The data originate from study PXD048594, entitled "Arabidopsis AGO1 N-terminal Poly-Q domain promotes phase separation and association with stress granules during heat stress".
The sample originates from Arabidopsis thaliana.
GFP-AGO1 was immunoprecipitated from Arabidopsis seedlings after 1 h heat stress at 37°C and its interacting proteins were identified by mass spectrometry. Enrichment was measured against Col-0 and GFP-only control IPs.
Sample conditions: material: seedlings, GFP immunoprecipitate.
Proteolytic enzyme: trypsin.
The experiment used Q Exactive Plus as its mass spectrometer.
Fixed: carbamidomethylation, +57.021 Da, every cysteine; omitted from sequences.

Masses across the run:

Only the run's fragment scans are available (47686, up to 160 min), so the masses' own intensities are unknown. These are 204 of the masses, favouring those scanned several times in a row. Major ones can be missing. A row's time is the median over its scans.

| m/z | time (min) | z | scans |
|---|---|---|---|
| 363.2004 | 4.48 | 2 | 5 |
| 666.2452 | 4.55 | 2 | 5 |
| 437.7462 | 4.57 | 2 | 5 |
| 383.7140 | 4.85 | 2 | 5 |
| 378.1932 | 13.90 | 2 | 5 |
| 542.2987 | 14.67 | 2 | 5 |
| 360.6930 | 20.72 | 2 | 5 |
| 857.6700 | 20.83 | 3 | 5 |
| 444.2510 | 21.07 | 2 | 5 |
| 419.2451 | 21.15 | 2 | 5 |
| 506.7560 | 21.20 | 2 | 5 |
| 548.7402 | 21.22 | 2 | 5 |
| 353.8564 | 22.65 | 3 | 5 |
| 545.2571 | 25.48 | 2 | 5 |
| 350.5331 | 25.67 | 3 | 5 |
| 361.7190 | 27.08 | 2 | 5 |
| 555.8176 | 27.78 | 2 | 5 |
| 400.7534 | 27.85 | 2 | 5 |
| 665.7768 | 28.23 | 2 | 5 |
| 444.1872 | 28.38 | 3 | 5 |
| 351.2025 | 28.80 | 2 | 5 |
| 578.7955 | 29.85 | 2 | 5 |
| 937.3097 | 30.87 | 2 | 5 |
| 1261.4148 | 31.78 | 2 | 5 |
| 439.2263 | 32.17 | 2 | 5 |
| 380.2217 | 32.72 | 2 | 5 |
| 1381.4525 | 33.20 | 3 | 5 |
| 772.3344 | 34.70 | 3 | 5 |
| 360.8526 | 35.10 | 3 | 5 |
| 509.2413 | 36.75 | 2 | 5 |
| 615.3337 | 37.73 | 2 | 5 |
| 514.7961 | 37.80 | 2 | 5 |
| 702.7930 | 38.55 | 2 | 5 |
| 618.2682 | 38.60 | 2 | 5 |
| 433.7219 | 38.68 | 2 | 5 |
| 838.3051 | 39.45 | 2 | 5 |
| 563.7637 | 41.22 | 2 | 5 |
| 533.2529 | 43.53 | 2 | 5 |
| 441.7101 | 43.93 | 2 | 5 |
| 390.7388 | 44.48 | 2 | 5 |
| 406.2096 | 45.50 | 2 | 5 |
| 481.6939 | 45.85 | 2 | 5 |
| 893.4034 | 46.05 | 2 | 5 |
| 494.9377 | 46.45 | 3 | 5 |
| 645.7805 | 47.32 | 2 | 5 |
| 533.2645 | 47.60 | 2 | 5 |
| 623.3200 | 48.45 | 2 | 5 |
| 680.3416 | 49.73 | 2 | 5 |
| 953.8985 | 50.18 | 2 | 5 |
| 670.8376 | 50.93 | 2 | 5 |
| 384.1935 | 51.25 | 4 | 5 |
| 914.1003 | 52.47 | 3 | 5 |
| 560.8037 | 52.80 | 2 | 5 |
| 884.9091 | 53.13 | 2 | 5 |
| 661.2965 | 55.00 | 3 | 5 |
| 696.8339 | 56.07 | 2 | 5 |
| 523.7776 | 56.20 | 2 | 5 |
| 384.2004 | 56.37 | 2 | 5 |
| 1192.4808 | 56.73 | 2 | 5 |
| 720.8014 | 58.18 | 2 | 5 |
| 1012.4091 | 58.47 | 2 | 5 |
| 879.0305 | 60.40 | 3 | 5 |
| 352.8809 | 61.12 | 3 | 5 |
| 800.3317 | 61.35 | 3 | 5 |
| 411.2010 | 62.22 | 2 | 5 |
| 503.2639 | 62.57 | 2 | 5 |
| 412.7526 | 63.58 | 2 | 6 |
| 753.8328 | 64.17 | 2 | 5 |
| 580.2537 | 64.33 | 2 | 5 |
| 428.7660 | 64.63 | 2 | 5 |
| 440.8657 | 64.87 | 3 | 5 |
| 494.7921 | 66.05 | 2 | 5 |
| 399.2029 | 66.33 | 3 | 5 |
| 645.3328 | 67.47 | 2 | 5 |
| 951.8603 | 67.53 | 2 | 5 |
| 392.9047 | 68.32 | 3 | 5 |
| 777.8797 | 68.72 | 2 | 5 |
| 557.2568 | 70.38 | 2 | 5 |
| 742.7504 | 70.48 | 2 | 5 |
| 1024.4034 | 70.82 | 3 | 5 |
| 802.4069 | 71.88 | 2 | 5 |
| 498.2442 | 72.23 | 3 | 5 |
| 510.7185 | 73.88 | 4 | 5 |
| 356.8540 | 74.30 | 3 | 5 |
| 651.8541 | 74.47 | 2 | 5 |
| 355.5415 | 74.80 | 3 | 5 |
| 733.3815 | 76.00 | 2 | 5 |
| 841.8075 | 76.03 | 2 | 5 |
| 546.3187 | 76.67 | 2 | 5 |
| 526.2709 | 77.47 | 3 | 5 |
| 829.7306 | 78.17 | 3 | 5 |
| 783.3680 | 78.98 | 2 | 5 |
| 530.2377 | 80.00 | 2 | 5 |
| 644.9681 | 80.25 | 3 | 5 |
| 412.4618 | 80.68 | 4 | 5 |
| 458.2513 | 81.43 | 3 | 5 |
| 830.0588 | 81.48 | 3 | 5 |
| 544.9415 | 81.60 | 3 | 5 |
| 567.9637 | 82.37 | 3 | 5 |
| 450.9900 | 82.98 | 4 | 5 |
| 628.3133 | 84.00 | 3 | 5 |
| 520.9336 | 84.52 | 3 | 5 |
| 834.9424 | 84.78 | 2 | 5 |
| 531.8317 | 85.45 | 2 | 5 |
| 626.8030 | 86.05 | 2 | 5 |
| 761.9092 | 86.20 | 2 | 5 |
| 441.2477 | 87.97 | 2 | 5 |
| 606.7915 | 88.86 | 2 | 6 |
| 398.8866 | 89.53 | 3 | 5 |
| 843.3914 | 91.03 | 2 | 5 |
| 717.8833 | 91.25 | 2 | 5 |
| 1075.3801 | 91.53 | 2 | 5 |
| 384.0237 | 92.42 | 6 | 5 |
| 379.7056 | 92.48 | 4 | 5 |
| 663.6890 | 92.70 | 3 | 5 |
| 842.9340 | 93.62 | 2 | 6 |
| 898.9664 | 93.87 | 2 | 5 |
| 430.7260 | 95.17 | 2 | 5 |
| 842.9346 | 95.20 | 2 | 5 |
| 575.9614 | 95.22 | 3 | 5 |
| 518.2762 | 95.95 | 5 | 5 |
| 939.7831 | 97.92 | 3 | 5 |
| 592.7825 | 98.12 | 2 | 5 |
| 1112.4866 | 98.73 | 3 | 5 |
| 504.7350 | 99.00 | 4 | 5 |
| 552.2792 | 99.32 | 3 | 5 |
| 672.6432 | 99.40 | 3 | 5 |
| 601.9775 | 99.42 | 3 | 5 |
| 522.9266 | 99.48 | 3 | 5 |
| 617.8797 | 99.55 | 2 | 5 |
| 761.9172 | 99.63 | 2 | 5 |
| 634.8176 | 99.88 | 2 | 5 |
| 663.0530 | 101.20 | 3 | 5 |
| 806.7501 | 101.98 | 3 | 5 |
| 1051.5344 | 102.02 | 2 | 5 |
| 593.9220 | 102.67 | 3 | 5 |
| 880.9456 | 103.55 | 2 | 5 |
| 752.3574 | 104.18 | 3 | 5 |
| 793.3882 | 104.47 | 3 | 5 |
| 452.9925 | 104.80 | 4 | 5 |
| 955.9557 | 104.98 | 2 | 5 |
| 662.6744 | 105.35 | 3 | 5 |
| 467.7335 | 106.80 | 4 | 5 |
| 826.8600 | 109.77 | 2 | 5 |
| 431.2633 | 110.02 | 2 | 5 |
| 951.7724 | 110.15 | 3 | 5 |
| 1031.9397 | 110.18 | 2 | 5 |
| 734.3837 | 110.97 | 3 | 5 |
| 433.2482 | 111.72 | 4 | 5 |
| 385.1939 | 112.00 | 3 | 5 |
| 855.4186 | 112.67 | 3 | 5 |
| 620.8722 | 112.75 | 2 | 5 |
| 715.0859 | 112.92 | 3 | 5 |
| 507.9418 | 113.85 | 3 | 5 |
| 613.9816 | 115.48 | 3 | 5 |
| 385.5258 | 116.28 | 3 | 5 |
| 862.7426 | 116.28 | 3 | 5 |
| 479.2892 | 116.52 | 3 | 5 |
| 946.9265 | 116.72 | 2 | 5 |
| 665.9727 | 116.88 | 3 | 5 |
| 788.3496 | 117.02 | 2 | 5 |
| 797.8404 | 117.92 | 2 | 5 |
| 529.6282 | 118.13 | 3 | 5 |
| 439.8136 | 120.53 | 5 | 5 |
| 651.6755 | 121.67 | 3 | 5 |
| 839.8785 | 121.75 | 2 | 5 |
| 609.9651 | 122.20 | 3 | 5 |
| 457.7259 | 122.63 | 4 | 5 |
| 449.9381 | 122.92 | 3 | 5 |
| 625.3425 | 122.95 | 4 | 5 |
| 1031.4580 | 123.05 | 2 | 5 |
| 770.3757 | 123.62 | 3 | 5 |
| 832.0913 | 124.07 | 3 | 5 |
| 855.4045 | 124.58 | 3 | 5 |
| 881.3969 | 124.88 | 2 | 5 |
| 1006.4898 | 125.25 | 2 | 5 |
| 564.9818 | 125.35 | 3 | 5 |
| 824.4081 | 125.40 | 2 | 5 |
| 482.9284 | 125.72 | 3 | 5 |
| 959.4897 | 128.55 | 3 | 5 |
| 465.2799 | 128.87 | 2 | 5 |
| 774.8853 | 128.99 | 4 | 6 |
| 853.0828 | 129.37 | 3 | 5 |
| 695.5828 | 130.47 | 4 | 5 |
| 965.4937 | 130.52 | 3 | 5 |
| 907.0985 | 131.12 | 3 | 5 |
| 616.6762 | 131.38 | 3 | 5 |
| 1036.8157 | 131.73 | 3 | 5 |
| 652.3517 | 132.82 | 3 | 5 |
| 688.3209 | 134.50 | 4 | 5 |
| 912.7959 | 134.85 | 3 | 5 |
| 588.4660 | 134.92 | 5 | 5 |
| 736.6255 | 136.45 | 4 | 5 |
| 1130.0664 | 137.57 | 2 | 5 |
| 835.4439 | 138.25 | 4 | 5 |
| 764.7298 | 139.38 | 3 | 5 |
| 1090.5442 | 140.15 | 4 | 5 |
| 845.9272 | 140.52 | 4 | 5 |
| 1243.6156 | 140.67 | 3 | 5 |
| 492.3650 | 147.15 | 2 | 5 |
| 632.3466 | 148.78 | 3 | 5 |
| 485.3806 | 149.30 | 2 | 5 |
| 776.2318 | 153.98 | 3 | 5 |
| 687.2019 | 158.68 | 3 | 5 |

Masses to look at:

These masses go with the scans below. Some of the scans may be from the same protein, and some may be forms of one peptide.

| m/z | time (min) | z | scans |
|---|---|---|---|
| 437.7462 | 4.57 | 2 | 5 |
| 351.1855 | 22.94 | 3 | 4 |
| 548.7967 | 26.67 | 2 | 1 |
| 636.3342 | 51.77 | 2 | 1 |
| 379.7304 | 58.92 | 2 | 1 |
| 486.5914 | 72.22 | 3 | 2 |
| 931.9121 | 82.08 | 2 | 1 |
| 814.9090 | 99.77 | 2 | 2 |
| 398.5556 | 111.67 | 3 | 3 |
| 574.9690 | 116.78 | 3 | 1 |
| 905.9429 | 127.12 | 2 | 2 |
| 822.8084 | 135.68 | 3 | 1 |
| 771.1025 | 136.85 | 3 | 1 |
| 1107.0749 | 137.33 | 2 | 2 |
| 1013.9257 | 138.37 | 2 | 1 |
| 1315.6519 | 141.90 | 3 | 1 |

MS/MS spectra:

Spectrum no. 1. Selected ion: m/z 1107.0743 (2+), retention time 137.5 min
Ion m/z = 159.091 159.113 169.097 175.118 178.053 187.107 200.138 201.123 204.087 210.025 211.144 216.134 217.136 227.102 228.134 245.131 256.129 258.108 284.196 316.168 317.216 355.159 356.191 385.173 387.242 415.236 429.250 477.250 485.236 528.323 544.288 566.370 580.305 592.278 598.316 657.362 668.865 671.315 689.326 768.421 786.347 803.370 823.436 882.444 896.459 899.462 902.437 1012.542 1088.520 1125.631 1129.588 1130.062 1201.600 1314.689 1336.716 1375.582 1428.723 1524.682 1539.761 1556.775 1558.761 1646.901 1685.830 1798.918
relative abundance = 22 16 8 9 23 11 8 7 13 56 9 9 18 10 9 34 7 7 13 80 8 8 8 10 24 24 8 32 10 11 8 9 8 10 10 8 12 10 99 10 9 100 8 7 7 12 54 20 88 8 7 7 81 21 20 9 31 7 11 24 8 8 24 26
Peak assignments:
| m/z | ion |
|---|---|
| 159.091 | imm. W |
| 200.138 | internal NI-28 |
| 217.136 | a2 |
| 228.134 | internal NI |
| 245.131 | b2 |
| 258.108 | internal EQ |
| 284.196 | internal LAV |
| 316.168 | b3 |
| 317.216 | y3 |
| 356.191 | internal QNI |
| 387.242 | a4 |
| 415.236 | b4 |
| 477.250 | y4 |
| 485.236 | internal LEQN |
| 528.323 | b5 |
| 592.278 | y5 |
| 657.362 | b6 |
| 671.315 | y6-18 |
| 689.326 | y6 |
| 786.347 | y7-17 |
| 803.370 | y7 |
| 882.444 | b8-17 |
| 899.462 | b8 |
| 902.437 | y8 |
| 1012.542 | b9 |
| 1088.520 | y9 |
| 1125.631 | b10 |
| 1201.600 | y10 |
| 1314.689 | y11 |
| 1428.723 | y12 |
| 1539.761 | y13-17 |
| 1556.775 | y13 |
| 1685.830 | y14 |
| 1798.918 | y15 |
Suggested sequence: MLAVLEQNILWVNPDCGLK - 0.99
From: 5-methyltetrahydropteroyltriglutamate--homocysteine methyltransferase 1 (MS1, O50008) (or a close relative)

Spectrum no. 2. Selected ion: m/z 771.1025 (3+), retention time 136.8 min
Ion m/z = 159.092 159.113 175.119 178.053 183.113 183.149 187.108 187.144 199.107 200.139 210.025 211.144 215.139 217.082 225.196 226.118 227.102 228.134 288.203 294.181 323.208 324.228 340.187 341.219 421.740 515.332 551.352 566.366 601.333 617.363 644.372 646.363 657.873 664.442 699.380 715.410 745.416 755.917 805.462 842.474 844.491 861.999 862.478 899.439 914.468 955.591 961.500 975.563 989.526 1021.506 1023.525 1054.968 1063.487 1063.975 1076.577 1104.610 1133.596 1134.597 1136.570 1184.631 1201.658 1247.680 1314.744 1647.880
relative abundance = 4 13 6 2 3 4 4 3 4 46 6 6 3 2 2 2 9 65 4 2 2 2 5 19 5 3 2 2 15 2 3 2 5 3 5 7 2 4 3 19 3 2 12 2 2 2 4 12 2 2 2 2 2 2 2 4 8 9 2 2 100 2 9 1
Peak assignments:
| m/z | ion |
|---|---|
| 175.119 | y1 |
| 200.139 | a2 |
| 228.134 | b2 |
| 288.203 | y2 |
| 323.208 | b3-18 |
| 324.228 | internal LPI |
| 341.219 | b3 |
| 421.740 | y7^2+ |
| 551.352 | b5 |
| 617.363 | y5 |
| 664.442 | b6 |
| 745.416 | y6 |
| 842.474 | y7 |
| 1076.577 | y9 |
| 1133.596 | y10 |
| 1134.597 | y10 isotope |
Suggested sequence: LNLPILPTTTIGSFPQTVELR with an M+1 precursor - 0.40
From: 5-methyltetrahydropteroyltriglutamate--homocysteine methyltransferase 1 (MS1, O50008) (or a close relative), if the peptide is right

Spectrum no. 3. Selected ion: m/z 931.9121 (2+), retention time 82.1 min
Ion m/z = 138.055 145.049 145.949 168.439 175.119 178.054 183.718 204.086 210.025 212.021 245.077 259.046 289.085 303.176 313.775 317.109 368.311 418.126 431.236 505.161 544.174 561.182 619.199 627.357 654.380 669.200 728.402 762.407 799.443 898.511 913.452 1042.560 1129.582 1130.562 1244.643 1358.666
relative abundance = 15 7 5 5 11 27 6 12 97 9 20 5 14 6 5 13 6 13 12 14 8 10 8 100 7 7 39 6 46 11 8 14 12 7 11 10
Peak assignments:
| m/z | ion |
|---|---|
| 175.119 | y1 |
| 245.077 | internal DE |
| 289.085 | b2 |
| 303.176 | y2 |
| 317.109 | internal SGGD |
| 418.126 | b3 |
| 431.236 | y3 |
| 505.161 | b4 |
| 544.174 | b5-18 |
| 619.199 | b6 |
| 627.357 | y5 |
| 728.402 | y6 |
| 799.443 | y7 |
| 898.511 | y8 |
| 1042.560 | y10 |
| 1129.582 | y11 |
| 1244.643 | y12 |
| 1358.666 | y14 |
Suggested sequence: (ac)-MDESGGDSGSVATPVQQR - 0.99
From: Protein RER1A (RER1A, O48670)

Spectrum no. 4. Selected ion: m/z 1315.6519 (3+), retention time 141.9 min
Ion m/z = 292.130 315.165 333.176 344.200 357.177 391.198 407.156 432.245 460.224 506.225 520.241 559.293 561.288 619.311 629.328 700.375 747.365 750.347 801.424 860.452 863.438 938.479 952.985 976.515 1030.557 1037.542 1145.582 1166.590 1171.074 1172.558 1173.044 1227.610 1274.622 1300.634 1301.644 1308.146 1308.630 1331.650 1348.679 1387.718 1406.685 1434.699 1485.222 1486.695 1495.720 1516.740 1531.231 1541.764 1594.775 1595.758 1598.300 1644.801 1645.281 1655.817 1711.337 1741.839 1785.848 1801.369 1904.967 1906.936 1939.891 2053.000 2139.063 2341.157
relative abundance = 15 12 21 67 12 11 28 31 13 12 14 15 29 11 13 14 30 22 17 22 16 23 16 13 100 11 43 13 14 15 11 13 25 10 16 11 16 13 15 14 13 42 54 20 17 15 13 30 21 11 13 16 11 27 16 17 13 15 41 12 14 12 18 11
Peak assignments:
| m/z | ion |
|---|---|
| 292.130 | internal YQ |
| 315.165 | y3-18 |
| 333.176 | y3 |
| 344.200 | b3 |
| 357.177 | internal QDL |
| 391.198 | internal VYQ |
| 407.156 | internal YQD |
| 432.245 | y4 |
| 506.225 | internal VYQD |
| 520.241 | internal YQDL |
| 561.288 | y5 |
| 747.365 | y6 |
| 750.347 | b6 |
| 860.452 | y7 |
| 863.438 | b7 |
| 952.985 | y16^2+ |
| 976.515 | b8 |
| 1030.557 | y9 |
| 1145.582 | y10 |
| 1171.074 | y20^2+ |
| 1227.610 | y21^2+ |
| 1274.622 | y11 |
| 1348.679 | y23^2+ |
| 1387.718 | y12 |
| 1434.699 | y25^2+ |
| 1485.222 | y26^2+ |
| 1486.695 | b26^2+ |
| 1516.740 | y13 |
| 1541.764 | y27^2+ |
| 1598.300 | y28^2+ |
| 1655.817 | y29^2+ |
| 1711.337 | y30-17^2+ |
| 1801.369 | y31^2+ |
| 1904.967 | y16 |
| 2139.063 | y18 |
Suggested sequence: MLVYQDLLTGDELLSDSFPYKEIEN(deam)GILWEVEGK - 0.99
From: Translationally-controlled tumor protein 1 (TCTP1, P31265)

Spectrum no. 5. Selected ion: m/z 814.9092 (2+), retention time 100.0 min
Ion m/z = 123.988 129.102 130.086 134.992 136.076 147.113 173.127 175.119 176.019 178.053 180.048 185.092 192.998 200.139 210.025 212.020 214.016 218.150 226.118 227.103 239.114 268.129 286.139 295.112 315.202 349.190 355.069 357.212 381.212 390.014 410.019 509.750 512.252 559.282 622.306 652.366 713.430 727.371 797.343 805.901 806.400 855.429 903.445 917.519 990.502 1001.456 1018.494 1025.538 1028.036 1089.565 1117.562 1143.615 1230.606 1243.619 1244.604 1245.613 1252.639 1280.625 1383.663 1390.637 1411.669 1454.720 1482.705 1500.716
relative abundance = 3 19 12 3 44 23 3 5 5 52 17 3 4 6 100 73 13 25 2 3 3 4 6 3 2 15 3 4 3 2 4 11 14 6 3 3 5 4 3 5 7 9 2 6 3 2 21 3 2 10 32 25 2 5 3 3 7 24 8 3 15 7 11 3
Peak assignments:
| m/z | ion |
|---|---|
| 129.102 | y1-18 |
| 130.086 | y1-17 |
| 136.076 | imm. Y |
| 147.113 | y1 |
| 185.092 | b2 |
| 200.139 | y2-18 |
| 218.150 | y2 |
| 268.129 | b3-18 |
| 286.139 | b3 |
| 295.112 | internal YM |
| 349.190 | y3 |
| 381.212 | b4-18 |
| 509.750 | b9^2+ |
| 512.252 | y4 |
| 559.282 | b10^2+ |
| 727.371 | b7 |
| 805.901 | precursor-18^2+ |
| 806.400 | precursor-17^2+ |
| 855.429 | b8 |
| 990.502 | a9 |
| 1018.494 | b9 |
| 1089.565 | a10 |
| 1117.562 | b10 |
| 1280.625 | b11 |
| 1383.663 | a12 |
| 1411.669 | b12 |
| 1482.705 | b13 |
Suggested sequence: (ac)-AATLGRDQYVYMAK - 0.99
From: 14-3-3-like protein G-BOX factor 14 lambda (GRF6, P48349)

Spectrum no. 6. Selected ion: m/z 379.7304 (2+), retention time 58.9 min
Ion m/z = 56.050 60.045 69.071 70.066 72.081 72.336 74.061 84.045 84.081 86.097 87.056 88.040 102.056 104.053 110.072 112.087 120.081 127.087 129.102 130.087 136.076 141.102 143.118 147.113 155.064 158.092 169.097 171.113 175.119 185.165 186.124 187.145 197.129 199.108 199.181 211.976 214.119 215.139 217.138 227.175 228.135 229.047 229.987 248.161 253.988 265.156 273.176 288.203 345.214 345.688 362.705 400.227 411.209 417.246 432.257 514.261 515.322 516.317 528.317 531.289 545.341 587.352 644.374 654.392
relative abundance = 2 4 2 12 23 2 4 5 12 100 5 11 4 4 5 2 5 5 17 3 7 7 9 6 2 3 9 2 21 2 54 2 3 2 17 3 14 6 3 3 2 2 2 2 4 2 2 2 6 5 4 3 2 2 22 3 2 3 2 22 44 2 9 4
Peak assignments:
| m/z | ion |
|---|---|
| 60.045 | imm. S |
| 72.081 | imm. V |
| 86.097 | imm. L/I |
| 87.056 | a1 |
| 112.087 | imm. R-17 |
| 143.118 | internal IG-28 |
| 158.092 | y1-17 |
| 171.113 | internal IG |
| 175.119 | y1 |
| 186.124 | a2 |
| 214.119 | b2 |
| 273.176 | y5^2+ |
| 288.203 | y2 |
| 432.257 | y4 |
| 528.317 | y5-17 |
| 545.341 | y5 |
Suggested sequence: NVIGSLR - 0.40
From: 14-3-3-like protein G-BOX factor 14 lambda (GRF6, P48349) (or a close relative), if the peptide is right

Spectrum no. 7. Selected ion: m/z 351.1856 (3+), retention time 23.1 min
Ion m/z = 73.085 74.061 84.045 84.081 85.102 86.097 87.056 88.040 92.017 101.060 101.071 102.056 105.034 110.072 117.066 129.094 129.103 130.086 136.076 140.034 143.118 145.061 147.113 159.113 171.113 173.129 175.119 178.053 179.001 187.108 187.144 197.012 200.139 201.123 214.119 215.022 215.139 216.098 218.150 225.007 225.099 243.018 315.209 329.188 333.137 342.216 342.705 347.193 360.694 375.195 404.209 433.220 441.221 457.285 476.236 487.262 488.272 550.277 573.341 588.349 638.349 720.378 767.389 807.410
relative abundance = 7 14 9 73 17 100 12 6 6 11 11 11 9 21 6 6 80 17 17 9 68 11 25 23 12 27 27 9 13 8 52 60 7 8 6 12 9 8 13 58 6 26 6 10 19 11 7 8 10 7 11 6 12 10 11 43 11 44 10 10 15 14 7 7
Peak assignments:
| m/z | ion |
|---|---|
| 74.061 | y1^2+ |
| 84.045 | imm. E-18 |
| 84.081 | imm. K-17 |
| 87.056 | imm. N |
| 102.056 | imm. E |
| 129.103 | y1-18 |
| 130.086 | y1-17 |
| 136.076 | imm. Y |
| 143.118 | a2 |
| 147.113 | y1 |
| 171.113 | b2 |
| 200.139 | y2-18 |
| 201.123 | y2-17 |
| 218.150 | y2 |
| 347.193 | y3 |
| 375.195 | y6-18^2+ |
| 441.221 | y7^2+ |
| 638.349 | y5 |
| 767.389 | y6 |
Suggested sequence: AVNEYKEAK - 0.99
From: 5-methyltetrahydropteroyltriglutamate--homocysteine methyltransferase 1 (MS1, O50008) (or a close relative)

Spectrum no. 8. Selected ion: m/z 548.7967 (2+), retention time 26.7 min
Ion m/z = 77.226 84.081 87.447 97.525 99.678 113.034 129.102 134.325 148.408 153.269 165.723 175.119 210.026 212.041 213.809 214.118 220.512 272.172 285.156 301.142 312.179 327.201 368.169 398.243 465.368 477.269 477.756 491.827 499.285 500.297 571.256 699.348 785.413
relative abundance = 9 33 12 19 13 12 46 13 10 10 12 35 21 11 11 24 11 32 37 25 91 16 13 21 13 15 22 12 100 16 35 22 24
Peak assignments:
| m/z | ion |
|---|---|
| 84.081 | imm. K-17 |
| 175.119 | y1 |
| 214.118 | b3 |
| 285.156 | b4 |
| 312.179 | y2 |
| 327.201 | internal AAAL |
| 398.243 | b5 |
| 477.756 | y9^2+ |
| 571.256 | y5 |
| 699.348 | y6 |
| 785.413 | b9 |
Suggested sequence: AAAALKGSDHR - 0.99
From: 5-methyltetrahydropteroyltriglutamate--homocysteine methyltransferase 1 (MS1, O50008) (or a close relative)

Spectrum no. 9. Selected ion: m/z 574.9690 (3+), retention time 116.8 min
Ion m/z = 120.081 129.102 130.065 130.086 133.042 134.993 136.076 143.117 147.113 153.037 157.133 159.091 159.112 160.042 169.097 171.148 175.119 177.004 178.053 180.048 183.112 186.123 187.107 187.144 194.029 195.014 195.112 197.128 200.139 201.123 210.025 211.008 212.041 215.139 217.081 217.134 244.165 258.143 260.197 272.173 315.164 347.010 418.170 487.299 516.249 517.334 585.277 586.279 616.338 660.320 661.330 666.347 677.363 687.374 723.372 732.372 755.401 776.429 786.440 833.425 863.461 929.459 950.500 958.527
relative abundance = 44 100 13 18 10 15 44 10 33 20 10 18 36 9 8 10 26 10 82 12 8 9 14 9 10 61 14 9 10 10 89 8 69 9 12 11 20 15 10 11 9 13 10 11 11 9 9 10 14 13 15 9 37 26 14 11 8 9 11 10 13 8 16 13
Peak assignments:
| m/z | ion |
|---|---|
| 129.102 | y1-18 |
| 130.086 | y1-17 |
| 133.042 | imm. C(cam) |
| 147.113 | y1 |
| 187.144 | y3^2+ |
| 260.197 | y2 |
| 517.334 | y5 |
| 660.320 | b6 |
| 677.363 | y6 |
| 776.429 | y7 |
| 863.461 | y8 |
| 929.459 | b9-18 |
| 950.500 | y9 |
Suggested sequence: SKVESELSSVCSGILK - 0.90
From: 14-3-3-like protein G-BOX factor 14 lambda (GRF6, P48349)

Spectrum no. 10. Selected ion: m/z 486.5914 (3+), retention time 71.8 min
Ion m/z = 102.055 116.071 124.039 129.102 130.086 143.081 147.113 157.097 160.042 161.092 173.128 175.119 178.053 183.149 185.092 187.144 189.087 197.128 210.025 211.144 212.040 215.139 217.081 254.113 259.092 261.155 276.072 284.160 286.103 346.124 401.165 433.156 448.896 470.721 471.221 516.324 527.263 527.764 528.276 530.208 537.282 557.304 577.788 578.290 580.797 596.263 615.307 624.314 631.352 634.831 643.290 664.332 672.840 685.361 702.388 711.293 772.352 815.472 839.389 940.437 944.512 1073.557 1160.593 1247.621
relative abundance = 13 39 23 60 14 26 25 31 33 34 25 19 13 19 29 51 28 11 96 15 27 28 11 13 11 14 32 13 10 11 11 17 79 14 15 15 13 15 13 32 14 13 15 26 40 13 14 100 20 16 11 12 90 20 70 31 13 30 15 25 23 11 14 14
Peak assignments:
| m/z | ion |
|---|---|
| 102.055 | imm. E |
| 129.102 | y1-18 |
| 130.086 | y1-17 |
| 147.113 | y1 |
| 183.149 | a2 |
| 211.144 | b2 |
| 261.155 | y2 |
| 346.124 | internal SEE |
| 401.165 | internal PSSE |
| 433.156 | internal SSEE |
| 448.896 | y12^3+ |
| 516.324 | y4 |
| 528.276 | y9-18^2+ |
| 530.208 | internal PSSEE |
| 537.282 | y9^2+ |
| 580.797 | y10^2+ |
| 615.307 | y11-18^2+ |
| 624.314 | y11^2+ |
| 631.352 | y5 |
| 643.290 | b6 |
| 664.332 | y12-17^2+ |
| 672.840 | y12^2+ |
| 685.361 | y6-17 |
| 702.388 | y6 |
| 815.472 | y7 |
| 944.512 | y8 |
| 1073.557 | y9 |
| 1160.593 | y10 |
| 1247.621 | y11 |
Suggested sequence: IPSSEEIADRVNK - 0.99
From: 5-methyltetrahydropteroyltriglutamate--homocysteine methyltransferase 1 (MS1, O50008)

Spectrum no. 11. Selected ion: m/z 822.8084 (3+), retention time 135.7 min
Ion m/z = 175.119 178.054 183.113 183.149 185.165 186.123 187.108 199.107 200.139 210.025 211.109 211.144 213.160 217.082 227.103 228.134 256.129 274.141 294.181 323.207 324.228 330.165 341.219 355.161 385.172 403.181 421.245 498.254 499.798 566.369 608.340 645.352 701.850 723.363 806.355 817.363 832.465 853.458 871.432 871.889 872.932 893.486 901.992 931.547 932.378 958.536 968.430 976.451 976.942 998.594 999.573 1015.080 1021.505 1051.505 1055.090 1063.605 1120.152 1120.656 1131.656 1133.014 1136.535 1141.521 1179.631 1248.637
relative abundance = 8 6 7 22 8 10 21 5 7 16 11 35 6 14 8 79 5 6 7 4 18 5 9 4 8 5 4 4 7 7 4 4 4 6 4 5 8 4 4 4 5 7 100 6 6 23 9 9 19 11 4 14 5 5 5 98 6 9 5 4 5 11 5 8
Peak assignments:
| m/z | ion |
|---|---|
| 175.119 | y1 |
| 183.149 | internal LP-28 |
| 199.107 | internal PT |
| 200.139 | a2 |
| 211.109 | b2-17 |
| 211.144 | internal LP |
| 228.134 | b2 |
| 323.207 | b3-18 |
| 324.228 | internal LPI |
| 330.165 | internal TVE |
| 341.219 | b3 |
| 421.245 | b4-17 |
| 499.798 | y8^2+ |
| 645.352 | y11^2+ |
| 853.458 | y15^2+ |
| 893.486 | y16-17^2+ |
| 901.992 | y16^2+ |
| 958.536 | y17^2+ |
| 1015.080 | y18^2+ |
| 1055.090 | y19-17^2+ |
| 1063.605 | y19^2+ |
| 1120.152 | y20^2+ |
| 1120.656 | y20^2+ isotope |
Suggested sequence: LNLPILPTTTIGSFPQTVELRR - 0.90
From: 5-methyltetrahydropteroyltriglutamate--homocysteine methyltransferase 1 (MS1, O50008) (or a close relative)

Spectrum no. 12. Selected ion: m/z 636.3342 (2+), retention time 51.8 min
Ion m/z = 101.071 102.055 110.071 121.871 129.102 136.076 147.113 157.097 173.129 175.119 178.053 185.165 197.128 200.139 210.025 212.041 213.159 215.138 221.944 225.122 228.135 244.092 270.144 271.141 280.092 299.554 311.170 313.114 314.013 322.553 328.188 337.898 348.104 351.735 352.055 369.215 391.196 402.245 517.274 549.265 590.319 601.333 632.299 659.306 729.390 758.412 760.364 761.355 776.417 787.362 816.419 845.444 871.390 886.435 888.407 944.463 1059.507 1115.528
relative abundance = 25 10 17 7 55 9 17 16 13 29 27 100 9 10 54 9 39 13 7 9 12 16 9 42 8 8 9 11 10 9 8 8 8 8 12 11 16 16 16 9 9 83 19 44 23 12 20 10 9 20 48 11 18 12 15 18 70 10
Peak assignments:
| m/z | ion |
|---|---|
| 101.071 | imm. Q |
| 102.055 | imm. E |
| 175.119 | y1 |
| 185.165 | a2 |
| 213.159 | b2 |
| 328.188 | b3 |
| 391.196 | y3 |
| 601.333 | y5 |
| 729.390 | y6 |
| 816.419 | y7 |
| 1059.507 | y9 |
Suggested sequence: LVDQSQPISER - 0.99
From: Deoxyhypusine hydroxylase (At3g58180, Q94JW0)

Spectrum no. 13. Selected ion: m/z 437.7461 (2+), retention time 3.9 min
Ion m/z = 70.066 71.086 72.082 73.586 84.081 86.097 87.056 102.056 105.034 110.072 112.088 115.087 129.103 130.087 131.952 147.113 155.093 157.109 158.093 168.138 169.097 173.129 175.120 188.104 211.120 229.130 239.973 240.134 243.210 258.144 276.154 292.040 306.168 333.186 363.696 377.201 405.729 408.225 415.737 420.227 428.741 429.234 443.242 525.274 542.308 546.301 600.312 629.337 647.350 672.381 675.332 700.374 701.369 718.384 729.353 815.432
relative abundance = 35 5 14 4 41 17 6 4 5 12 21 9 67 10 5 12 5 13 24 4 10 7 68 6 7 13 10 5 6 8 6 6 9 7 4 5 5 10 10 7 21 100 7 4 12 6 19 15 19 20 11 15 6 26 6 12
Peak assignments:
| m/z | ion |
|---|---|
| 72.082 | imm. V |
| 87.056 | imm. N |
| 112.088 | imm. R-17 |
| 157.109 | y1-18 |
| 158.093 | y1-17 |
| 175.120 | y1 |
| 211.120 | b2-17 |
| 229.130 | y2-17 |
| 240.134 | internal VSA-18 |
| 258.144 | internal VSA |
| 306.168 | b6-18^2+ |
| 333.186 | y3 |
| 428.741 | precursor-18^2+ |
| 429.234 | precursor-17^2+ |
| 443.242 | b4 |
| 525.274 | b5-17 |
| 542.308 | b5 |
| 546.301 | y5 |
| 629.337 | b6 |
| 647.350 | y6 |
| 672.381 | a7 |
| 700.374 | b7 |
| 701.369 | y7-17 |
| 718.384 | y7 |
Suggested sequence: RATNVSAR - 0.99
From: 5-methyltetrahydropteroyltriglutamate--homocysteine methyltransferase 1 (MS1, O50008)

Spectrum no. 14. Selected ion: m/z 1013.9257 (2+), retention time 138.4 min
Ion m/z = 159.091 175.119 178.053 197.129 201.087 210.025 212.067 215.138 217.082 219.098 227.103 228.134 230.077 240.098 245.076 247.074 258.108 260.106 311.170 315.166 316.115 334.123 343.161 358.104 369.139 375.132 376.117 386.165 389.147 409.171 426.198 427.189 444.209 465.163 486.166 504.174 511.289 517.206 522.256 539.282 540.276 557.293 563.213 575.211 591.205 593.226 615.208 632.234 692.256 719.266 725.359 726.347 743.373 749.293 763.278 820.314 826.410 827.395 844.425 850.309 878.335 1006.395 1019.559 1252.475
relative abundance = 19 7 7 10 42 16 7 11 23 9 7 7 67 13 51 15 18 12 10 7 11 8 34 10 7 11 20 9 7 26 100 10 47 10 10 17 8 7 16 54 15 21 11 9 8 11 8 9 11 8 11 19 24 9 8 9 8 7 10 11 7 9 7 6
Peak assignments:
| m/z | ion |
|---|---|
| 159.091 | imm. W |
| 197.129 | internal LT-18 |
| 201.087 | y2-18 |
| 212.067 | b2-18 |
| 215.138 | internal LT |
| 217.082 | internal DE-28 |
| 219.098 | y2 |
| 228.134 | internal NL |
| 230.077 | b2 |
| 240.098 | internal QE-18 |
| 245.076 | internal DE |
| 247.074 | internal DM |
| 258.108 | internal QE |
| 260.106 | internal MQ |
| 315.166 | a3 |
| 316.115 | y3-18 |
| 334.123 | y3 |
| 343.161 | b3 |
| 358.104 | internal MDE-18 |
| 375.132 | internal DMQ |
| 376.117 | internal MDE |
| 386.165 | internal QEQ |
| 389.147 | internal MQE |
| 426.198 | b4-18 |
| 444.209 | b4 |
| 465.163 | y4 |
| 504.174 | internal DMQE |
| 517.206 | internal MQEQ |
| 539.282 | b5-18 |
| 557.293 | b5 |
| 575.211 | y5-18 |
| 593.226 | y5 |
| 725.359 | b6-18 |
| 726.347 | b6-17 |
| 743.373 | b6 |
| 826.410 | b7-18 |
| 827.395 | b7-17 |
| 844.425 | b7 |
Suggested sequence: DNLTLWTSDMQEQMDEA - 0.99
From: 14-3-3-like protein G-BOX factor 14 lambda (GRF6, P48349) (or a close relative)

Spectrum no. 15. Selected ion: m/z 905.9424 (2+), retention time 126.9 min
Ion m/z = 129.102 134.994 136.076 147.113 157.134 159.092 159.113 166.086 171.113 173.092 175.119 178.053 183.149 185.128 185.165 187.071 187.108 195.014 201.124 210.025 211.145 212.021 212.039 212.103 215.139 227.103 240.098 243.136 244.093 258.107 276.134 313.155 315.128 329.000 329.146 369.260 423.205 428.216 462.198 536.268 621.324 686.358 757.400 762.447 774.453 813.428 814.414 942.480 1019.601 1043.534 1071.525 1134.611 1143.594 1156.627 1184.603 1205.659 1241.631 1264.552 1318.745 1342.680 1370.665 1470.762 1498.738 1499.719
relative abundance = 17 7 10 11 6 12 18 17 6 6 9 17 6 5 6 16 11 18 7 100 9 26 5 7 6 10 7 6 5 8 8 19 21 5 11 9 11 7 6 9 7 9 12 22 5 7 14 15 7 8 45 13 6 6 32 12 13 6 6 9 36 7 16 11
Peak assignments:
| m/z | ion |
|---|---|
| 166.086 | y1 |
| 185.165 | a2 |
| 313.155 | y2 |
| 315.128 | internal GQE |
| 369.260 | b3 |
| 423.205 | y3-18 |
| 428.216 | internal GQEL |
| 462.198 | internal GEQF |
| 536.268 | b10^2+ |
| 621.324 | b12^2+ |
| 686.358 | b6 |
| 757.400 | b7 |
| 814.414 | b8 |
| 942.480 | b9 |
| 1043.534 | a10 |
| 1071.525 | b10 |
| 1184.603 | b11 |
| 1241.631 | b12 |
| 1342.680 | a13 |
| 1370.665 | b13 |
| 1498.738 | b14 |
Suggested sequence: VIREGMAGQELGEQFF - 0.99
From: Divinyl chlorophyllide a 8-vinyl-reductase, chloroplastic (DVR, Q1H537)

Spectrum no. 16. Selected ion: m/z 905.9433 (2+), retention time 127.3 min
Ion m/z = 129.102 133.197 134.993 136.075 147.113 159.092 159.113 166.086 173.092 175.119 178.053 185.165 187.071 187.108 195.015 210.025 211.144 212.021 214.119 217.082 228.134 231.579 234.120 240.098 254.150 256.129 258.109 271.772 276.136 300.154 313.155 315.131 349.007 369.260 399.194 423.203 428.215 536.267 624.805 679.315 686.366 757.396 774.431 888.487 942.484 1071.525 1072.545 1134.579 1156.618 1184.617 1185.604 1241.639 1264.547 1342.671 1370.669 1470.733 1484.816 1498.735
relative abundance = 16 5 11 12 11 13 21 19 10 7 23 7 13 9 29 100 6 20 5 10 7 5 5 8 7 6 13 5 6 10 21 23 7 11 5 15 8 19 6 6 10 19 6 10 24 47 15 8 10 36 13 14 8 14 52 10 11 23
The same precursor as scan 15 and at about the same time. Recurring here: that scan's b10, b10^2+, b11, b12, b13, b14, y1 and y2.
Peak assignments:
| m/z | ion |
|---|---|
| 166.086 | y1 |
| 185.165 | a2 |
| 300.154 | internal ELG |
| 313.155 | y2 |
| 315.131 | internal GQE |
| 369.260 | b3 |
| 423.203 | y3-18 |
| 428.215 | internal GQEL |
| 536.267 | b10^2+ |
| 686.366 | b6 |
| 757.396 | b7 |
| 942.484 | b9 |
| 1071.525 | b10 |
| 1156.618 | a11 |
| 1184.617 | b11 |
| 1241.639 | b12 |
| 1342.671 | a13 |
| 1370.669 | b13 |
| 1470.733 | a14 |
| 1498.735 | b14 |
Suggested sequence: VIREGMAGQELGEQFF - 0.99
From: Divinyl chlorophyllide a 8-vinyl-reductase, chloroplastic (DVR, Q1H537)

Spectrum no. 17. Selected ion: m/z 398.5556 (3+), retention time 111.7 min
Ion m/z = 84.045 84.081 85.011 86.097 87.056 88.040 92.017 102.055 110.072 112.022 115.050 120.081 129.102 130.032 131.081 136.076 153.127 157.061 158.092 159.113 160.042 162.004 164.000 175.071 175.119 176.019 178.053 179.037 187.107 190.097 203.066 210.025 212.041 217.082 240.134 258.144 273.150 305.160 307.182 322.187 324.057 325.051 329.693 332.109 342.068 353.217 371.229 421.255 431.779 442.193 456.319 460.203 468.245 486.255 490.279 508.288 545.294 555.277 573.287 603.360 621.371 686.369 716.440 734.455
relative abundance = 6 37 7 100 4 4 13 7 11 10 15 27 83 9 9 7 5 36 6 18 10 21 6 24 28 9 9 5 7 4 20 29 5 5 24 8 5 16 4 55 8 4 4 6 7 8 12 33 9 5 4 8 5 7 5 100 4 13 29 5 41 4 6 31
Peak assignments:
| m/z | ion |
|---|---|
| 84.045 | imm. E-18 |
| 84.081 | imm. K-17 |
| 86.097 | imm. L/I |
| 88.040 | imm. D |
| 102.055 | imm. E |
| 120.081 | imm. F |
| 158.092 | y1-17 |
| 159.113 | internal SV-28 |
| 175.071 | a2 |
| 175.119 | y1 |
| 187.107 | internal SV |
| 203.066 | b2 |
| 240.134 | internal EK-18 |
| 258.144 | internal EK |
| 305.160 | y2-17 |
| 322.187 | y2 |
| 332.109 | b3 |
| 353.217 | internal EKL-18 |
| 371.229 | internal EKL |
| 421.255 | y3 |
| 431.779 | y7^2+ |
| 442.193 | b4-18 |
| 460.203 | b4 |
| 486.255 | internal DEKL |
| 490.279 | y4-18 |
| 508.288 | y4 |
| 545.294 | a5 |
| 555.277 | b5-18 |
| 573.287 | b5 |
| 603.360 | y5-18 |
| 621.371 | y5 |
| 686.369 | b6 |
| 716.440 | y6-18 |
| 734.455 | y6 |
Suggested sequence: SDEKLLSVFR - 0.99
From: 5-methyltetrahydropteroyltriglutamate--homocysteine methyltransferase 1 (MS1, O50008) (or a close relative)

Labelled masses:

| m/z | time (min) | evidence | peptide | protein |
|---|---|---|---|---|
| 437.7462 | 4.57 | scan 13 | RATNVSAR | MS1 |
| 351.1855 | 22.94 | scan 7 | AVNEYKEAK | MS1 (or a close relative) |
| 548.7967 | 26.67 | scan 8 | AAAALKGSDHR | MS1 (or a close relative) |
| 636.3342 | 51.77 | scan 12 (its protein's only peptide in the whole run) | LVDQSQPISER | At3g58180 (rests on one peptide) |
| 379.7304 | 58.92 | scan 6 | NVIGSLR (only a guess) | GRF6 (or a close relative), if the peptide is right |
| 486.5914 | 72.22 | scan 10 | IPSSEEIADRVNK | MS1 |
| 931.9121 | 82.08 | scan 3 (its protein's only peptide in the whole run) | (ac)-MDESGGDSGSVATPVQQR | RER1A (rests on one peptide) |
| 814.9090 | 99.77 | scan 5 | (ac)-AATLGRDQYVYMAK | GRF6 |
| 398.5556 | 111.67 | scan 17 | SDEKLLSVFR | MS1 (or a close relative) |
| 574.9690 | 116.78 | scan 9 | SKVESELSSVCSGILK | GRF6 |
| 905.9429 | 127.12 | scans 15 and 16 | VIREGMAGQELGEQFF | DVR |
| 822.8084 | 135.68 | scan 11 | LNLPILPTTTIGSFPQTVELRR | MS1 (or a close relative) |
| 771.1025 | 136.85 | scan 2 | LNLPILPTTTIGSFPQTVELR with an M+1 precursor (only a guess) | MS1 (or a close relative), if the peptide is right |
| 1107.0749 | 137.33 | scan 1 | MLAVLEQNILWVNPDCGLK | MS1 (or a close relative) |
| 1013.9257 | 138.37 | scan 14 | DNLTLWTSDMQEQMDEA | GRF6 (or a close relative) |
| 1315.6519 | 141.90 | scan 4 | MLVYQDLLTGDELLSDSFPYKEIEN(deam)GILWEVEGK | TCTP1 |

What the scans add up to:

- Scans 1, 7, 8, 10, 11, 13 and 17: 7 peptides of 5-methyltetrahydropteroyltriglutamate--homocysteine methyltransferase 1 (MS1, O50008). These scans cover residues 137-145, 401-419, 427-448, 675-684 and 705-736 of its 765 residues. 5 of the peptides could also come from a close relative. Scan 2 may belong here too.
- Scans 5, 9 and 14: 3 peptides of 14-3-3-like protein G-BOX factor 14 lambda (GRF6, P48349). These scans cover residues 2-15, 93-108 and 232-248 of its 248 residues. 1 of the peptides could also come from a close relative. Scan 6 may belong here too.